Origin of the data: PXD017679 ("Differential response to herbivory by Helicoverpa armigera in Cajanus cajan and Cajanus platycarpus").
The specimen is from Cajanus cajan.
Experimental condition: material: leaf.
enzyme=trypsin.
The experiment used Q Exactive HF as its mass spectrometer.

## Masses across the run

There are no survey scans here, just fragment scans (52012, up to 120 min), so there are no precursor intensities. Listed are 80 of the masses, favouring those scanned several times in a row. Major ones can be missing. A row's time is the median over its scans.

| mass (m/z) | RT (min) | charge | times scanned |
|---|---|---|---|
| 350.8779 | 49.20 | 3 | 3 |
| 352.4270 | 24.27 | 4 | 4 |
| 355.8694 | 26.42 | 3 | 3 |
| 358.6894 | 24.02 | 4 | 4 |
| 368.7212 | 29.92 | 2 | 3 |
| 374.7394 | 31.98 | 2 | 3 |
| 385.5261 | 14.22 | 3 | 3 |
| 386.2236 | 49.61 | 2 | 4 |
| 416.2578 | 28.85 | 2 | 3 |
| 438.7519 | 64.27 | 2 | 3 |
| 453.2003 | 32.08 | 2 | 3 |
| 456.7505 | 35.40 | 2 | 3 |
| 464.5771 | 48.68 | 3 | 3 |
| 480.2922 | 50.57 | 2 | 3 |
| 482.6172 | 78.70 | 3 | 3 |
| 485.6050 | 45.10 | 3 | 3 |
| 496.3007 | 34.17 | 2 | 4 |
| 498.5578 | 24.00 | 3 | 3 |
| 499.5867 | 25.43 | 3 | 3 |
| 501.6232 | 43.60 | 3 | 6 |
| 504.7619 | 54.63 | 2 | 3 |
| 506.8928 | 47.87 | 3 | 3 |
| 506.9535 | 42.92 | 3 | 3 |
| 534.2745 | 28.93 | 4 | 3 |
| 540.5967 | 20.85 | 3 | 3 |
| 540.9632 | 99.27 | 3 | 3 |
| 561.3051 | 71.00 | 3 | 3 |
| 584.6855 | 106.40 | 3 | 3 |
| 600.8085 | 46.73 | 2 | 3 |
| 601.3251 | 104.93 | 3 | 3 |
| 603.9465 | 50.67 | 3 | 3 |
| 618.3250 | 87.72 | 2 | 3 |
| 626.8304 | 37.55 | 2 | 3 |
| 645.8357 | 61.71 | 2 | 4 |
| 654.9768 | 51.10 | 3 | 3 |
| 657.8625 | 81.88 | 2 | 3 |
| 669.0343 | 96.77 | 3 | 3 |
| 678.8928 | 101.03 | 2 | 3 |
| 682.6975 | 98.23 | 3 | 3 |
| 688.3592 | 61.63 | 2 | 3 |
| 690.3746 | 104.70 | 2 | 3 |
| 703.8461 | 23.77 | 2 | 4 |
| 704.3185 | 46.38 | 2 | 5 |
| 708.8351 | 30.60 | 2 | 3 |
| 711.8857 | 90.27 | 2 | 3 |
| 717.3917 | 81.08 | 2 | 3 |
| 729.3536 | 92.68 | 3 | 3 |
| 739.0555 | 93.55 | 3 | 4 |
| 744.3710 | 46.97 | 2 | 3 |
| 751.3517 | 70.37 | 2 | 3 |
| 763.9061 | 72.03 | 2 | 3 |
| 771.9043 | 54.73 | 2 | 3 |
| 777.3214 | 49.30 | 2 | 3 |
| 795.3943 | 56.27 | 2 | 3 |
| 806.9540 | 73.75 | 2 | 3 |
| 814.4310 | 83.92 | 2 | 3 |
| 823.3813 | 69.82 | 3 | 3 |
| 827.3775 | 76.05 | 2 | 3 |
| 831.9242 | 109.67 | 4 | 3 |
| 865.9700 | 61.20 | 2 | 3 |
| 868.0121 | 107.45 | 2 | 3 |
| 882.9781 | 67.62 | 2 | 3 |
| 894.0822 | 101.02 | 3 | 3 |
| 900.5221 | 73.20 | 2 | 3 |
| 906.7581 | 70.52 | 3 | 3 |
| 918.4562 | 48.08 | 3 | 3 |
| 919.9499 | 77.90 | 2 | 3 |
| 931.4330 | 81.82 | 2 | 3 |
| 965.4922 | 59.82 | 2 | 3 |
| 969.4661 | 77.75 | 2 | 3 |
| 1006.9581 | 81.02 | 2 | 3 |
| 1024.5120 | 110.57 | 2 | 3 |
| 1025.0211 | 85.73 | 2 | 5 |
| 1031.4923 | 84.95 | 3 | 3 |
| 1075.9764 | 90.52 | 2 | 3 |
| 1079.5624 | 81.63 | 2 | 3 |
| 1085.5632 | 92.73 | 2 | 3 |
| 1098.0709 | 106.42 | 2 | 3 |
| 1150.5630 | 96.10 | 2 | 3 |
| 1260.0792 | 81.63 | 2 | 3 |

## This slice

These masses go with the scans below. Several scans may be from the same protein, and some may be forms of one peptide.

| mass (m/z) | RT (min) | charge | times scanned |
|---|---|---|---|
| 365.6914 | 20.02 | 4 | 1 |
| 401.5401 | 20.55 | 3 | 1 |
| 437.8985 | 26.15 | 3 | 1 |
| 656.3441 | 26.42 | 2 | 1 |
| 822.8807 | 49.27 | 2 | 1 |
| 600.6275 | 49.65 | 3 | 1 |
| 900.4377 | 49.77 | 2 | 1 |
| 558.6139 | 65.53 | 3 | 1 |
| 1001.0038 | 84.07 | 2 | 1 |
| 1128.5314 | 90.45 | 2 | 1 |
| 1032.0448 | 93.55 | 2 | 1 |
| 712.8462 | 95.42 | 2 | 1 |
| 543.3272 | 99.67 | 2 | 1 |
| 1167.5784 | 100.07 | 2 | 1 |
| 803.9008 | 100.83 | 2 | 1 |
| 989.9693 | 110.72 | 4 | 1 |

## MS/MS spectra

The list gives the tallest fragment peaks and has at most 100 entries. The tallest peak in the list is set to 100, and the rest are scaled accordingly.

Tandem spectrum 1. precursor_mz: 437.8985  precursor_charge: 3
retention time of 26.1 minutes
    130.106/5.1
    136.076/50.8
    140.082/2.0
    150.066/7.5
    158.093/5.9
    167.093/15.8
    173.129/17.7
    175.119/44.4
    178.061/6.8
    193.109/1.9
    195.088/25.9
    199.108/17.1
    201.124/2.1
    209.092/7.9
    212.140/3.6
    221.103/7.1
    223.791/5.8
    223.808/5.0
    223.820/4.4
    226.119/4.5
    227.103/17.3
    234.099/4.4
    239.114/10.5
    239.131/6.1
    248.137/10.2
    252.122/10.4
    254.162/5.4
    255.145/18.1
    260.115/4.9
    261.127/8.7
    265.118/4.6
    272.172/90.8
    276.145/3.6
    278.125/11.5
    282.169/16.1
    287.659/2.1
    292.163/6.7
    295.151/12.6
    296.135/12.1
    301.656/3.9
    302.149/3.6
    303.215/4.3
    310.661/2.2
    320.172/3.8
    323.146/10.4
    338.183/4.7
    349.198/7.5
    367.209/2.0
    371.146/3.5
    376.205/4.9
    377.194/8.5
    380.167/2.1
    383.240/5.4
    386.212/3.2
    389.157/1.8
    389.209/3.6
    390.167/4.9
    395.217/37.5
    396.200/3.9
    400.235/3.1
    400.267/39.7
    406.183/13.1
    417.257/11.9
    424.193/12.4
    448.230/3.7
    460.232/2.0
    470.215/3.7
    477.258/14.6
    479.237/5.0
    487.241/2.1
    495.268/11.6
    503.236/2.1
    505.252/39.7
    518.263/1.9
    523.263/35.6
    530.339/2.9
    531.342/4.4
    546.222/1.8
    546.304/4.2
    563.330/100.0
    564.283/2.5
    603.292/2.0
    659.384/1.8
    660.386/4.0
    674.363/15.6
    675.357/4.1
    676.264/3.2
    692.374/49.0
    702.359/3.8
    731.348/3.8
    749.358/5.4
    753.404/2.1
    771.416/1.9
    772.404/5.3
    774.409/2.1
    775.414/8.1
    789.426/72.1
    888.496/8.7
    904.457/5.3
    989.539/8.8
Candidate peptides:
1. GAGHTVPEYKPR (prob. 99%)
Source protein: Carboxypeptidase (KK1_018765, A0A151TAX0)
Explained peaks:
136.076: Imm-Y
158.093: a(3)
167.093: int GH-CO
173.129: int TV-CO
175.119: y(1)
195.088: int GH
199.108: int PE-CO
201.124: int TV
209.092: int PE-H2O
221.103: int HT-H2O
227.103: int PE
239.114: int HT
254.162: y(2)-H2O
255.145: y(2)-NH3
272.172: y(2)
278.125: int GHT-H2O
282.169: y(4)++
295.151: a(4)
296.135: int GHT
301.656: b(7)-H2O++
310.661: b(7)++
320.172: int HTV-H2O
323.146: b(4)
338.183: int HTV
376.205: y(9)+++
383.240: y(3)-NH3
386.212: y(6)-H2O++
390.167: int PEY
395.217: y(6)++
396.200: a(5)
400.267: y(3)
406.183: b(5)-H2O
424.193: b(5)
495.268: a(6)
505.252: b(6)-H2O
518.263: int PEYK
523.263: b(6)
546.304: y(4)-NH3
563.330: y(4)
674.363: y(5)-H2O
692.374: y(5)
731.348: b(8)-H2O
749.358: b(8)
771.416: y(6)-H2O
772.404: y(6)-NH3
789.426: y(6)
888.496: y(7)
989.539: y(8)
Looks chimeric with: NKYEDEINKR (3+), giving y(2) 303.215, y(3) 417.257, y(4) 530.339, y(5) 659.384, y(6) 774.409

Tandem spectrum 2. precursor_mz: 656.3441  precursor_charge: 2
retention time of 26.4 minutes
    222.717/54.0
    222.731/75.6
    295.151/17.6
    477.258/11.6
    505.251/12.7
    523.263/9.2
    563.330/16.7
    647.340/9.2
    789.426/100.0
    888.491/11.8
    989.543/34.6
The same neutral mass as scan 1, in a different charge state and at about the same time. Shared peaks include scan 1's b(6), y(4), y(6), y(7) and y(8).
Candidate peptides:
1. GAGHTVPEYKPR (prob. 90%)
Source protein: Carboxypeptidase (KK1_018765, A0A151TAX0)
Explained peaks:
505.251: b(6)-H2O
523.263: b(6)
563.330: y(4)
647.340: precursor-H2O++
789.426: y(6)
888.491: y(7)
989.543: y(8)

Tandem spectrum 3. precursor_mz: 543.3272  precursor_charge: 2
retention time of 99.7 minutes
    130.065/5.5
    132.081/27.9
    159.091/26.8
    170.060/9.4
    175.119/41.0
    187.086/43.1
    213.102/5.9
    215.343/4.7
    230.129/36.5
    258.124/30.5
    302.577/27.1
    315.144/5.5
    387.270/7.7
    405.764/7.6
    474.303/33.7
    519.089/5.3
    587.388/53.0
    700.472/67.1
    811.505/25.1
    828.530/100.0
Candidate peptides:
1. AWQLLSLVR (prob. 99%)
Source protein: Hydroxyethylthiazole kinase (KK1_006245, A0A151U2V3)
Explained peaks:
159.091: Imm-W
175.119: y(1)
230.129: a(2)
258.124: b(2)
315.144: int WQ
387.270: y(3)
405.764: y(7)-H2O++
474.303: y(4)
587.388: y(5)
700.472: y(6)
811.505: y(7)-NH3
828.530: y(7)

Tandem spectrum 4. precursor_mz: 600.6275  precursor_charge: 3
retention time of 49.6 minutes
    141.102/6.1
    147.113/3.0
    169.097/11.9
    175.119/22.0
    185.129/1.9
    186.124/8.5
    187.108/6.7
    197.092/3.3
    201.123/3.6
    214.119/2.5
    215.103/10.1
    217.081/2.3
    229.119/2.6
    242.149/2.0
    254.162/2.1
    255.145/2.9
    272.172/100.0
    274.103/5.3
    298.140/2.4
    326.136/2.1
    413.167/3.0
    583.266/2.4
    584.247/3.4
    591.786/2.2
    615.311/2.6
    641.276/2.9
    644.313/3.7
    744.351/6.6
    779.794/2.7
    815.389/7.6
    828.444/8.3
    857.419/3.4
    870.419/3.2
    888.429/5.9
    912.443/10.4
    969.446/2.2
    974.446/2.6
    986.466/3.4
Candidate peptides:
1. VDVSKEETPAEDLDPR (prob. 90%)
Source protein: Rubredoxin (KK1_011104, A0A151TXQ3)
Explained peaks:
141.102: int PA-CO
169.097: int PA
175.119: y(1)
187.108: a(2)
197.092: b(2)-H2O
201.123: int DL-CO
215.103: b(2)
229.119: int DL
254.162: y(2)-H2O
255.145: y(2)-NH3
272.172: y(2)
298.140: int PAE
413.167: int PAED
615.311: y(5)
641.276: int PAEDLD
744.351: y(6)
815.389: y(7)
870.419: b(8)-H2O
888.429: b(8)
912.443: y(8)

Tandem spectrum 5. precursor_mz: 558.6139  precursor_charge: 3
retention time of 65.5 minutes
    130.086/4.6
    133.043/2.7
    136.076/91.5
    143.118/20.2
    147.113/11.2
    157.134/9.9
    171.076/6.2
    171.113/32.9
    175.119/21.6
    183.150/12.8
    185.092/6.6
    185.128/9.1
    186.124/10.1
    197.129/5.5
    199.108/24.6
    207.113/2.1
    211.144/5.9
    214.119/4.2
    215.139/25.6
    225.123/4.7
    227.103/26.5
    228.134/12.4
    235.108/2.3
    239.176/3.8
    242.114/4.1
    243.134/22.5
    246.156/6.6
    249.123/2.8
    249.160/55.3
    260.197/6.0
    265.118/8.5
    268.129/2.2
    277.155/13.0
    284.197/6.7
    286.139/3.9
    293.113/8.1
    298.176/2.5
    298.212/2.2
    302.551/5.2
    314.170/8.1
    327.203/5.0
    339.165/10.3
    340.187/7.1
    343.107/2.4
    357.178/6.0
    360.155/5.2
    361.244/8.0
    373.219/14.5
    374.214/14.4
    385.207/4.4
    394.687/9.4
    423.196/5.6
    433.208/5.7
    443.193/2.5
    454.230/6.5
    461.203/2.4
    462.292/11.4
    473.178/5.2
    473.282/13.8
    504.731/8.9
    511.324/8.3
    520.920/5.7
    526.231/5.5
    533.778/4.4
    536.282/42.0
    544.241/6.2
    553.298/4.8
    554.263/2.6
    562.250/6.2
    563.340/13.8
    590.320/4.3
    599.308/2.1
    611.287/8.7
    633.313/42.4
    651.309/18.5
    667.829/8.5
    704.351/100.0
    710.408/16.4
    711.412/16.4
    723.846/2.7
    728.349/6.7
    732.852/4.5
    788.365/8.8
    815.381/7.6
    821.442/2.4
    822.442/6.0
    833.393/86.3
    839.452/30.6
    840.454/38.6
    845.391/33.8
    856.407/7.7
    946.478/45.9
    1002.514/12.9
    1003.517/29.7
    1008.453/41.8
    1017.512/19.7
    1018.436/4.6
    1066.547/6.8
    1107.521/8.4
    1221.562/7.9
Candidate peptides:
1. LPELNVYGHDYPTR (prob. 99%)
Source protein: UDP-glucose 4-epimerase (KK1_033357, A0A151RRJ3)
Explained peaks:
136.076: Imm-Y
175.119: y(1)
183.150: a(2)
211.144: b(2)
327.203: int LNV
339.165: int ELN-H2O
340.187: b(3)
357.178: int ELN
373.219: y(3)
394.687: y(6)++
423.196: y(7)++
454.230: int PELN
473.178: int YGHD
504.731: y(8)++
520.920: y(13)+++
536.282: y(4)
553.298: int PELNV
554.263: y(9)++
611.287: y(10)++
651.309: y(5)
667.829: y(11)++
788.365: y(6)
845.391: y(7)
1008.453: y(8)
1107.521: y(9)
1221.562: y(10)
Looks chimeric with: VALEAC[+57.0215]VQAR (2+), giving b(2) 171.113, y(2) 246.156, b(3) 284.197, y(3) 374.214, y(4) 473.282, y(5) 633.313, y(6) 704.351, y(7) 833.393, y(8) 946.478, y(9) 1017.512

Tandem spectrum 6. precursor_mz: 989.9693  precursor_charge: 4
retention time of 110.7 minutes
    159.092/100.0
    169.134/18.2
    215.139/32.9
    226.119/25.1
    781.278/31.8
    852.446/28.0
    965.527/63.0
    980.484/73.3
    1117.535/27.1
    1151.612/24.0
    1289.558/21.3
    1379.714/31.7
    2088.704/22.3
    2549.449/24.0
Candidate peptides:
1. SPEKDPVVLWLNGGPGC[+57.0215]SSFDGFVYEHGPFNFEAAK with an M+2 precursor (prob. 55%)
Source protein: Carboxypeptidase (KK1_018765, A0A151TAX0), if the peptide is right
Explained peaks:
159.092: Imm-W
852.446: b(8)
965.527: b(9)
980.484: y(9)
1117.535: y(10)
1151.612: b(10)

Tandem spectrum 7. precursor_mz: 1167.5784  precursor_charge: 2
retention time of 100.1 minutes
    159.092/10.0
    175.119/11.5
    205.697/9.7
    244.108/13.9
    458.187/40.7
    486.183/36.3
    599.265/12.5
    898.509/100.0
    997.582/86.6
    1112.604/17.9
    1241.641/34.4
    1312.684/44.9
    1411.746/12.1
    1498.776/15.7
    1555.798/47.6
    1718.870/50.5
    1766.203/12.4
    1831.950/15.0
Candidate peptides:
1. QMGWLYGSVAEDVPTGLNIQR (prob. 99%)
Source protein: Cellulose synthase-like protein H1 (KK1_034954, A0A151RM83)
Explained peaks:
159.092: Imm-W
175.119: y(1)
244.108: int GW
486.183: b(4)-NH3
599.265: b(5)-NH3
898.509: y(8)
997.582: y(9)
1112.604: y(10)
1241.641: y(11)
1312.684: y(12)
1411.746: y(13)
1498.776: y(14)
1555.798: y(15)
1718.870: y(16)
1831.950: y(17)

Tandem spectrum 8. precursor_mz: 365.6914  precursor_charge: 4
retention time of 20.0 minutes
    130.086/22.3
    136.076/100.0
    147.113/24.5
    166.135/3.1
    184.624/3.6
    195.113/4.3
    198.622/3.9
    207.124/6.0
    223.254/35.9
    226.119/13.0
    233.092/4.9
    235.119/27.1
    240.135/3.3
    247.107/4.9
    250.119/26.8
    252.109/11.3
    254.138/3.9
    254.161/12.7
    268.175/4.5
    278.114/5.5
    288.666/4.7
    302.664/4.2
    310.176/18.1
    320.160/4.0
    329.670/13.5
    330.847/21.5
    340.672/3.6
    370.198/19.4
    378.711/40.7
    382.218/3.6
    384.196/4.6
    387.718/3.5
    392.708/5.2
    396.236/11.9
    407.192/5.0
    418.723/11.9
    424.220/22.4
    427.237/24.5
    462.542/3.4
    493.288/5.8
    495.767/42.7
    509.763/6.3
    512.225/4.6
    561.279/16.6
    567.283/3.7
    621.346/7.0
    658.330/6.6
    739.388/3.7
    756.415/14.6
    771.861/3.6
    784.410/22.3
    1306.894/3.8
Candidate peptides:
1. EKRPQYPHNYK (prob. 98%)
Source protein: Cellulose synthase-like protein H1 (KK1_034954, A0A151RM83)
Explained peaks:
130.086: y(1)-NH3
136.076: Imm-Y
147.113: y(1)
198.622: b(3)-H2O++
207.124: int PH-CO
226.119: int PQ
235.119: int PH
240.135: b(2)-H2O
250.119: int NY-CO
252.109: int HN
254.161: int RP
278.114: int NY
310.176: y(2)
329.670: y(5)++
382.218: int RPQ
384.196: b(9)+++
392.708: b(6)-H2O++
396.236: b(3)-H2O
407.192: y(3)-NH3
424.220: y(3)
493.288: b(4)-H2O
509.763: b(8)-H2O++
512.225: int YPHN
561.279: y(4)
567.283: b(9)-NH3++
621.346: b(5)-H2O
658.330: y(5)
784.410: b(6)-H2O

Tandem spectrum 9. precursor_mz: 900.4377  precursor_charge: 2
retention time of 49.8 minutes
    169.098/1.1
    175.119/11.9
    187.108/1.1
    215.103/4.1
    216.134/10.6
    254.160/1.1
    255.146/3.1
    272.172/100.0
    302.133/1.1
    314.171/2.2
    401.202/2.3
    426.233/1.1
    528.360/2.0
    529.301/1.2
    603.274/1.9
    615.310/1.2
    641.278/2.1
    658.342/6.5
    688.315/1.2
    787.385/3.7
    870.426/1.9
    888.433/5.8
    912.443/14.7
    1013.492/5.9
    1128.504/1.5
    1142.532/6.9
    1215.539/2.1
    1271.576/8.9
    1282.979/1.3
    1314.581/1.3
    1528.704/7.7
The same neutral mass as scan 4, at another charge and at about the same time. Recurring here: scan 4's b(2), b(8), y(1), y(2), y(5) and y(8).
Candidate peptides:
1. VDVSKEETPAEDLDPR (prob. 99%)
Source protein: Rubredoxin (KK1_011104, A0A151TXQ3)
Explained peaks:
169.098: int PA
175.119: y(1)
187.108: a(2)
215.103: b(2)
216.134: int SK
254.160: y(2)-H2O
255.146: y(2)-NH3
272.172: y(2)
302.133: int DVS
314.171: b(3)
401.202: b(4)
529.301: b(5)
615.310: y(5)
641.278: int PAEDLD
658.342: b(6)
787.385: b(7)
870.426: b(8)-H2O
888.433: b(8)
912.443: y(8)
1013.492: y(9)
1142.532: y(10)
1271.576: y(11)
1528.704: b(14)

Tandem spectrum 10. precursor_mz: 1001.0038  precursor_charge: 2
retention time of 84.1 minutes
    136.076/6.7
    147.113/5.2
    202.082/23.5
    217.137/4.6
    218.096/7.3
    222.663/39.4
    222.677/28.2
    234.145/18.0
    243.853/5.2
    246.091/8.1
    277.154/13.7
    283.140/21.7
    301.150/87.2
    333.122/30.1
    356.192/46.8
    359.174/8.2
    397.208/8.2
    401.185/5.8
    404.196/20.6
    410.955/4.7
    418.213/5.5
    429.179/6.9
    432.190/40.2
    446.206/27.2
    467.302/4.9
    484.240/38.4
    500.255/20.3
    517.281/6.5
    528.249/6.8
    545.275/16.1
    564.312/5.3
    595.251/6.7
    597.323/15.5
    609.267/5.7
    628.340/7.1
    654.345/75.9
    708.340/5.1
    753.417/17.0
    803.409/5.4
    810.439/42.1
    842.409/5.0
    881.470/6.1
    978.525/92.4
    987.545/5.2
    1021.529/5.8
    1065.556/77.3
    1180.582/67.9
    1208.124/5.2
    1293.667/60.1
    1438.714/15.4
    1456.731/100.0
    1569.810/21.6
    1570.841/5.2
Candidate peptides:
1. VSNMIYLDSPAGVGLSYSK (prob. 99%)
Source protein: Carboxypeptidase (KK1_018765, A0A151TAX0)
Explained peaks:
136.076: Imm-Y
147.113: y(1)
202.082: int SN
218.096: int NM-CO
234.145: y(2)
246.091: int NM
277.154: int IY
283.140: b(3)-H2O
301.150: b(3)
333.122: int SNM
359.174: int NMI
397.208: y(3)
404.196: a(4)
432.190: b(4)
446.206: int SNMI
484.240: y(4)
517.281: a(5)
528.249: b(5)-NH3
545.275: b(5)
597.323: y(5)
654.345: y(6)
708.340: b(6)
753.417: y(7)
803.409: b(7)-H2O
810.439: y(8)
881.470: y(9)
978.525: y(10)
1065.556: y(11)
1180.582: y(12)
1293.667: y(13)
1438.714: y(14)-H2O
1456.731: y(14)
1569.810: y(15)

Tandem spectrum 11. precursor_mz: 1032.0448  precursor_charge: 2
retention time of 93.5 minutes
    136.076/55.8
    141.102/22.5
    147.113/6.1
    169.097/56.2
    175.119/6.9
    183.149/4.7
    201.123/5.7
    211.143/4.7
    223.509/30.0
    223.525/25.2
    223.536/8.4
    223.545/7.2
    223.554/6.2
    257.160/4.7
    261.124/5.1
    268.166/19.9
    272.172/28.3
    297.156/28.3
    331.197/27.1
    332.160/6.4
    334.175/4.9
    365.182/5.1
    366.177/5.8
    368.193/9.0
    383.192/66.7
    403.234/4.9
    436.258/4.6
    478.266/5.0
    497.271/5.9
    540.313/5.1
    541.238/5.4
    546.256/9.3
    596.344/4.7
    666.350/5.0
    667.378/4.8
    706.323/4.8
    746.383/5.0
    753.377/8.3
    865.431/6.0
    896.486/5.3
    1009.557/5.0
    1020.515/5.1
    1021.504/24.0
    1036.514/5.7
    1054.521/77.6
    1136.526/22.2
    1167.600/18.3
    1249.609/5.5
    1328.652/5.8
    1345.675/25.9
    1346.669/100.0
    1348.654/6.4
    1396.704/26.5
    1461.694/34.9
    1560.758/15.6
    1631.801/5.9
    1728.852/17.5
Candidate peptides:
1. APAQSLVTQLPGFSSTFPSK (prob. 98%)
Source protein: Carboxypeptidase (KK1_018765, A0A151TAX0)
Explained peaks:
141.102: a(2)
147.113: y(1)
169.097: b(2)
268.166: int LPG
297.156: int PAQ
331.197: y(3)
332.160: int FPS
368.193: b(4)
478.266: y(4)
497.271: int PAQSL
596.344: int PAQSLV
666.350: y(6)
667.378: b(7)
753.377: y(7)
896.486: b(9)
1036.514: y(10)-H2O
1054.521: y(10)
1167.600: y(11)
1396.704: y(13)

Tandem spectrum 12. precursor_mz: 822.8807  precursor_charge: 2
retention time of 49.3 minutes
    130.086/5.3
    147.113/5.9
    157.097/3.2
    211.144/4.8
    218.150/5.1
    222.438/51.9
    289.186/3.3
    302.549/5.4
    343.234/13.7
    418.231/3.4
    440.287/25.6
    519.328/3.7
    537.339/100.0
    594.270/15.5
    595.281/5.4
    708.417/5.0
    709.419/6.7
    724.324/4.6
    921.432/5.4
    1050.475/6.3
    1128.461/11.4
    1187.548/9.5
Candidate peptides:
1. GVDSVHESMDAVEAAK (prob. 99%)
Source protein: Hydroxyethylthiazole kinase (KK1_006245, A0A151U2V3)
Explained peaks:
130.086: y(1)-NH3
147.113: y(1)
157.097: b(2)
218.150: y(2)
289.186: y(3)
418.231: y(4)
594.270: y(11)++
595.281: b(6)
724.324: b(7)
921.432: y(9)
1050.475: y(10)
1128.461: b(11)

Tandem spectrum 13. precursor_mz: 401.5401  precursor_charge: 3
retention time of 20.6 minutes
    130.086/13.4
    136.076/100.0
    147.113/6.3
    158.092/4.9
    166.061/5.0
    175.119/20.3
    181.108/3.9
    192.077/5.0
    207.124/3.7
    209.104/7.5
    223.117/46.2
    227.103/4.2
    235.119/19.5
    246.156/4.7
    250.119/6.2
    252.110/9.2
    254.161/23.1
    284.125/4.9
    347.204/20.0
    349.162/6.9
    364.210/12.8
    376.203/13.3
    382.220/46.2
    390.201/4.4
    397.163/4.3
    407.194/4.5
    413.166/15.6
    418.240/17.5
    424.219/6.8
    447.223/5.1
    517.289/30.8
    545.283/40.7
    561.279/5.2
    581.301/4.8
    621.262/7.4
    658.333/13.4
Relative to scan 8, this peptide measures about 257.14 Da lighter. Shared peaks include scan 8's y(1), y(3), y(4) and y(5).
Candidate peptides:
1. RPQYPHNYK (prob. 99%)
Source protein: Cellulose synthase-like protein H1 (KK1_034954, A0A151RM83)
Explained peaks:
130.086: y(1)-NH3
136.076: Imm-Y
147.113: y(1)
207.124: int PH-CO
235.119: int PH
252.110: int HN
254.161: b(2)
349.162: int PHN
364.210: b(3)-H2O
382.220: b(3)
390.201: b(6)++
407.194: y(3)-NH3
424.219: y(3)
447.223: b(7)++
517.289: a(4)
545.283: b(4)
561.279: y(4)
658.333: y(5)

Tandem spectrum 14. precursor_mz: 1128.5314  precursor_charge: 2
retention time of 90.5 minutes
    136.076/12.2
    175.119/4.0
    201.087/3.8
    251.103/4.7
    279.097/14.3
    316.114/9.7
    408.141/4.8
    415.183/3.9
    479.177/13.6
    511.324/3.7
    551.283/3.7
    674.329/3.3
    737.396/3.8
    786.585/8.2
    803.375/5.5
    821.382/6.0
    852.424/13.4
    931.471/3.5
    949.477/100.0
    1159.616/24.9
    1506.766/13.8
Candidate peptides:
1. YDEAVGDPSYPLPPGFQFEK (prob. 90%)
Source protein: Rubredoxin (KK1_011104, A0A151TXQ3)
Explained peaks:
136.076: Imm-Y
201.087: int EA
251.103: a(2)
279.097: b(2)
316.114: int DEA
408.141: b(3)
415.183: int DEAV
479.177: b(4)
551.283: y(4)
674.329: int PPGFQF
852.424: y(7)
931.471: y(8)-H2O
949.477: y(8)
1159.616: y(10)
1506.766: y(13)

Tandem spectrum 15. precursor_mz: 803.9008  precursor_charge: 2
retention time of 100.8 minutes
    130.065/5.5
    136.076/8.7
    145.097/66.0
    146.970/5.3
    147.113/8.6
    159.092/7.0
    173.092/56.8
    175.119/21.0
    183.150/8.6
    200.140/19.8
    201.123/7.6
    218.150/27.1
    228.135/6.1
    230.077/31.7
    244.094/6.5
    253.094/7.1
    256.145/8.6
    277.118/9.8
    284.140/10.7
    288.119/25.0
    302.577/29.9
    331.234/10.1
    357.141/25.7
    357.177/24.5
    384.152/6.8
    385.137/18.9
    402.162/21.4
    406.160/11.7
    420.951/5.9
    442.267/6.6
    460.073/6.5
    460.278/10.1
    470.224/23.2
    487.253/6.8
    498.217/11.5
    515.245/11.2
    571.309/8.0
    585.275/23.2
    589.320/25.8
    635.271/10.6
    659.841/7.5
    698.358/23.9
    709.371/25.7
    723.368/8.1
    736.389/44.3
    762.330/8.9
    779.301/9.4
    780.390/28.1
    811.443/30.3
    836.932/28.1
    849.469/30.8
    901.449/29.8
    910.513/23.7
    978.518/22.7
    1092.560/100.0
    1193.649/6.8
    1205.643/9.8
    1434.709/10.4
Candidate peptides:
1. TADNINELFEEIAK (prob. 99%)
Source protein: Ras-related protein Rab5 (KK1_025059, A0A151SE45)
Explained peaks:
145.097: a(2)
147.113: y(1)
173.092: b(2)
200.140: y(2)-H2O
201.123: y(2)-NH3
218.150: y(2)
228.135: int NI
230.077: int DN
244.094: int NE
277.118: int FE
288.119: b(3)
331.234: y(3)
357.177: int INE
384.152: b(4)-H2O
385.137: b(4)-NH3
402.162: b(4)
406.160: int FEE
442.267: y(4)-H2O
460.278: y(4)
487.253: a(5)
498.217: b(5)-NH3
515.245: b(5)
571.309: y(5)-H2O
589.320: y(5)
736.389: y(6)
849.469: y(7)
978.518: y(8)
1092.560: y(9)
1205.643: y(10)
1434.709: y(12)

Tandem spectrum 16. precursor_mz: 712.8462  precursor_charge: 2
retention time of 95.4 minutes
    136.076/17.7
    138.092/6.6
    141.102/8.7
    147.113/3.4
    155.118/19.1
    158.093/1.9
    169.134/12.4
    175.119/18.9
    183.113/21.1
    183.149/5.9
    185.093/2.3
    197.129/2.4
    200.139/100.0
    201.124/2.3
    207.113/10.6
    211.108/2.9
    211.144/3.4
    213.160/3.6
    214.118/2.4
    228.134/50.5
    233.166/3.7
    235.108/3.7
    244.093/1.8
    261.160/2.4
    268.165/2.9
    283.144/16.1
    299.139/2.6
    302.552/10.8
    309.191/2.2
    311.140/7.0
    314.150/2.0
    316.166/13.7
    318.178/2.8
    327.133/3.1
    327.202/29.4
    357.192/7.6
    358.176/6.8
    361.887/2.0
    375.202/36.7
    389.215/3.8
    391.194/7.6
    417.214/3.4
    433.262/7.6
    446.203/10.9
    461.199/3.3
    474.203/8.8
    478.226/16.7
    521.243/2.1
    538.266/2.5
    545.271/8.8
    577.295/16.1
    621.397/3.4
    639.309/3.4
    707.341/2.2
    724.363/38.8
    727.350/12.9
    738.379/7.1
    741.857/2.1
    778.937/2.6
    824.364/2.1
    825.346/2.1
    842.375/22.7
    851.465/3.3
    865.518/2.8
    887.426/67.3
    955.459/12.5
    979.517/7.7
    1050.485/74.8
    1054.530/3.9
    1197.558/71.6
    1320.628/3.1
Candidate peptides:
1. NLFYYFVSSER (prob. 99%)
Source protein: Carboxypeptidase (KK1_018765, A0A151TAX0)
Explained peaks:
136.076: Imm-Y
158.093: y(1)-NH3
175.119: y(1)
200.139: a(2)
211.108: b(2)-NH3
228.134: b(2)
233.166: int LF-CO
261.160: int LF
283.144: int FY-CO
299.139: int YY-CO
311.140: int FY
327.133: int YY
357.192: b(3)-H2O
358.176: b(3)-NH3
375.202: b(3)
391.194: y(3)
461.199: y(4)-NH3
474.203: int FYY
478.226: y(4)
521.243: b(4)-NH3
538.266: b(4)
577.295: y(5)
707.341: y(6)-NH3
724.363: y(6)
887.426: y(7)
1050.485: y(8)
1197.558: y(9)

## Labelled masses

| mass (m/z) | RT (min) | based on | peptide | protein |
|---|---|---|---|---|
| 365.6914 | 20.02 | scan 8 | EKRPQYPHNYK | Cellulose synthase-like protein H1 (A0A151RM83) |
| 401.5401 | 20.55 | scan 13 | RPQYPHNYK | Cellulose synthase-like protein H1 (A0A151RM83) |
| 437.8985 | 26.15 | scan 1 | GAGHTVPEYKPR | Carboxypeptidase (A0A151TAX0) |
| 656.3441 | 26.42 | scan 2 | GAGHTVPEYKPR | Carboxypeptidase (A0A151TAX0) |
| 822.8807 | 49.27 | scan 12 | GVDSVHESMDAVEAAK | Hydroxyethylthiazole kinase (A0A151U2V3) |
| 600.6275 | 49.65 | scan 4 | VDVSKEETPAEDLDPR | Rubredoxin (A0A151TXQ3) |
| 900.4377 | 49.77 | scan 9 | VDVSKEETPAEDLDPR | Rubredoxin (A0A151TXQ3) |
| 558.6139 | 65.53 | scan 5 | LPELNVYGHDYPTR | UDP-glucose 4-epimerase (A0A151RRJ3) |
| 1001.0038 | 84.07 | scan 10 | VSNMIYLDSPAGVGLSYSK | Carboxypeptidase (A0A151TAX0) |
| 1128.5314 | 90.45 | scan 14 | YDEAVGDPSYPLPPGFQFEK | Rubredoxin (A0A151TXQ3) |
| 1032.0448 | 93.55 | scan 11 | APAQSLVTQLPGFSSTFPSK | Carboxypeptidase (A0A151TAX0) |
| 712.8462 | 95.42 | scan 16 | NLFYYFVSSER | Carboxypeptidase (A0A151TAX0) |
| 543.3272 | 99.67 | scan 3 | AWQLLSLVR | Hydroxyethylthiazole kinase (A0A151U2V3) |
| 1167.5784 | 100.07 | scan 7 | QMGWLYGSVAEDVPTGLNIQR | Cellulose synthase-like protein H1 (A0A151RM83) |
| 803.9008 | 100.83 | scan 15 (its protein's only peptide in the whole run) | TADNINELFEEIAK | Ras-related protein Rab5 (A0A151SE45) (rests on one peptide) |
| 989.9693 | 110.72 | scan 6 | SPEKDPVVLWLNGGPGC[+57.0215]SSFDGFVYEHGPFNFEAAK with an M+2 precursor (uncertain) | Carboxypeptidase (A0A151TAX0), if the peptide is right |

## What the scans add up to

- Scans 1, 2, 10, 11 and 16: 4 peptides of Carboxypeptidase (KK1_018765, A0A151TAX0). These scans cover residues 13-32, 49-59, 113-131 and 463-474 of its 489 residues. Scan 6 may belong here too.
- Scans 3 and 12: 2 peptides of Hydroxyethylthiazole kinase (KK1_006245, A0A151U2V3). These scans cover residues 13-21 and 148-163 of its 277 residues.
- Scans 4, 9 and 14: 2 peptides of Rubredoxin (KK1_011104, A0A151TXQ3). These scans cover residues 46-61 and 84-103 of its 170 residues.
- Scans 7, 8 and 13: 3 peptides of Cellulose synthase-like protein H1 (KK1_034954, A0A151RM83). These scans cover residues 352-362 and 736-756 of its 1784 residues.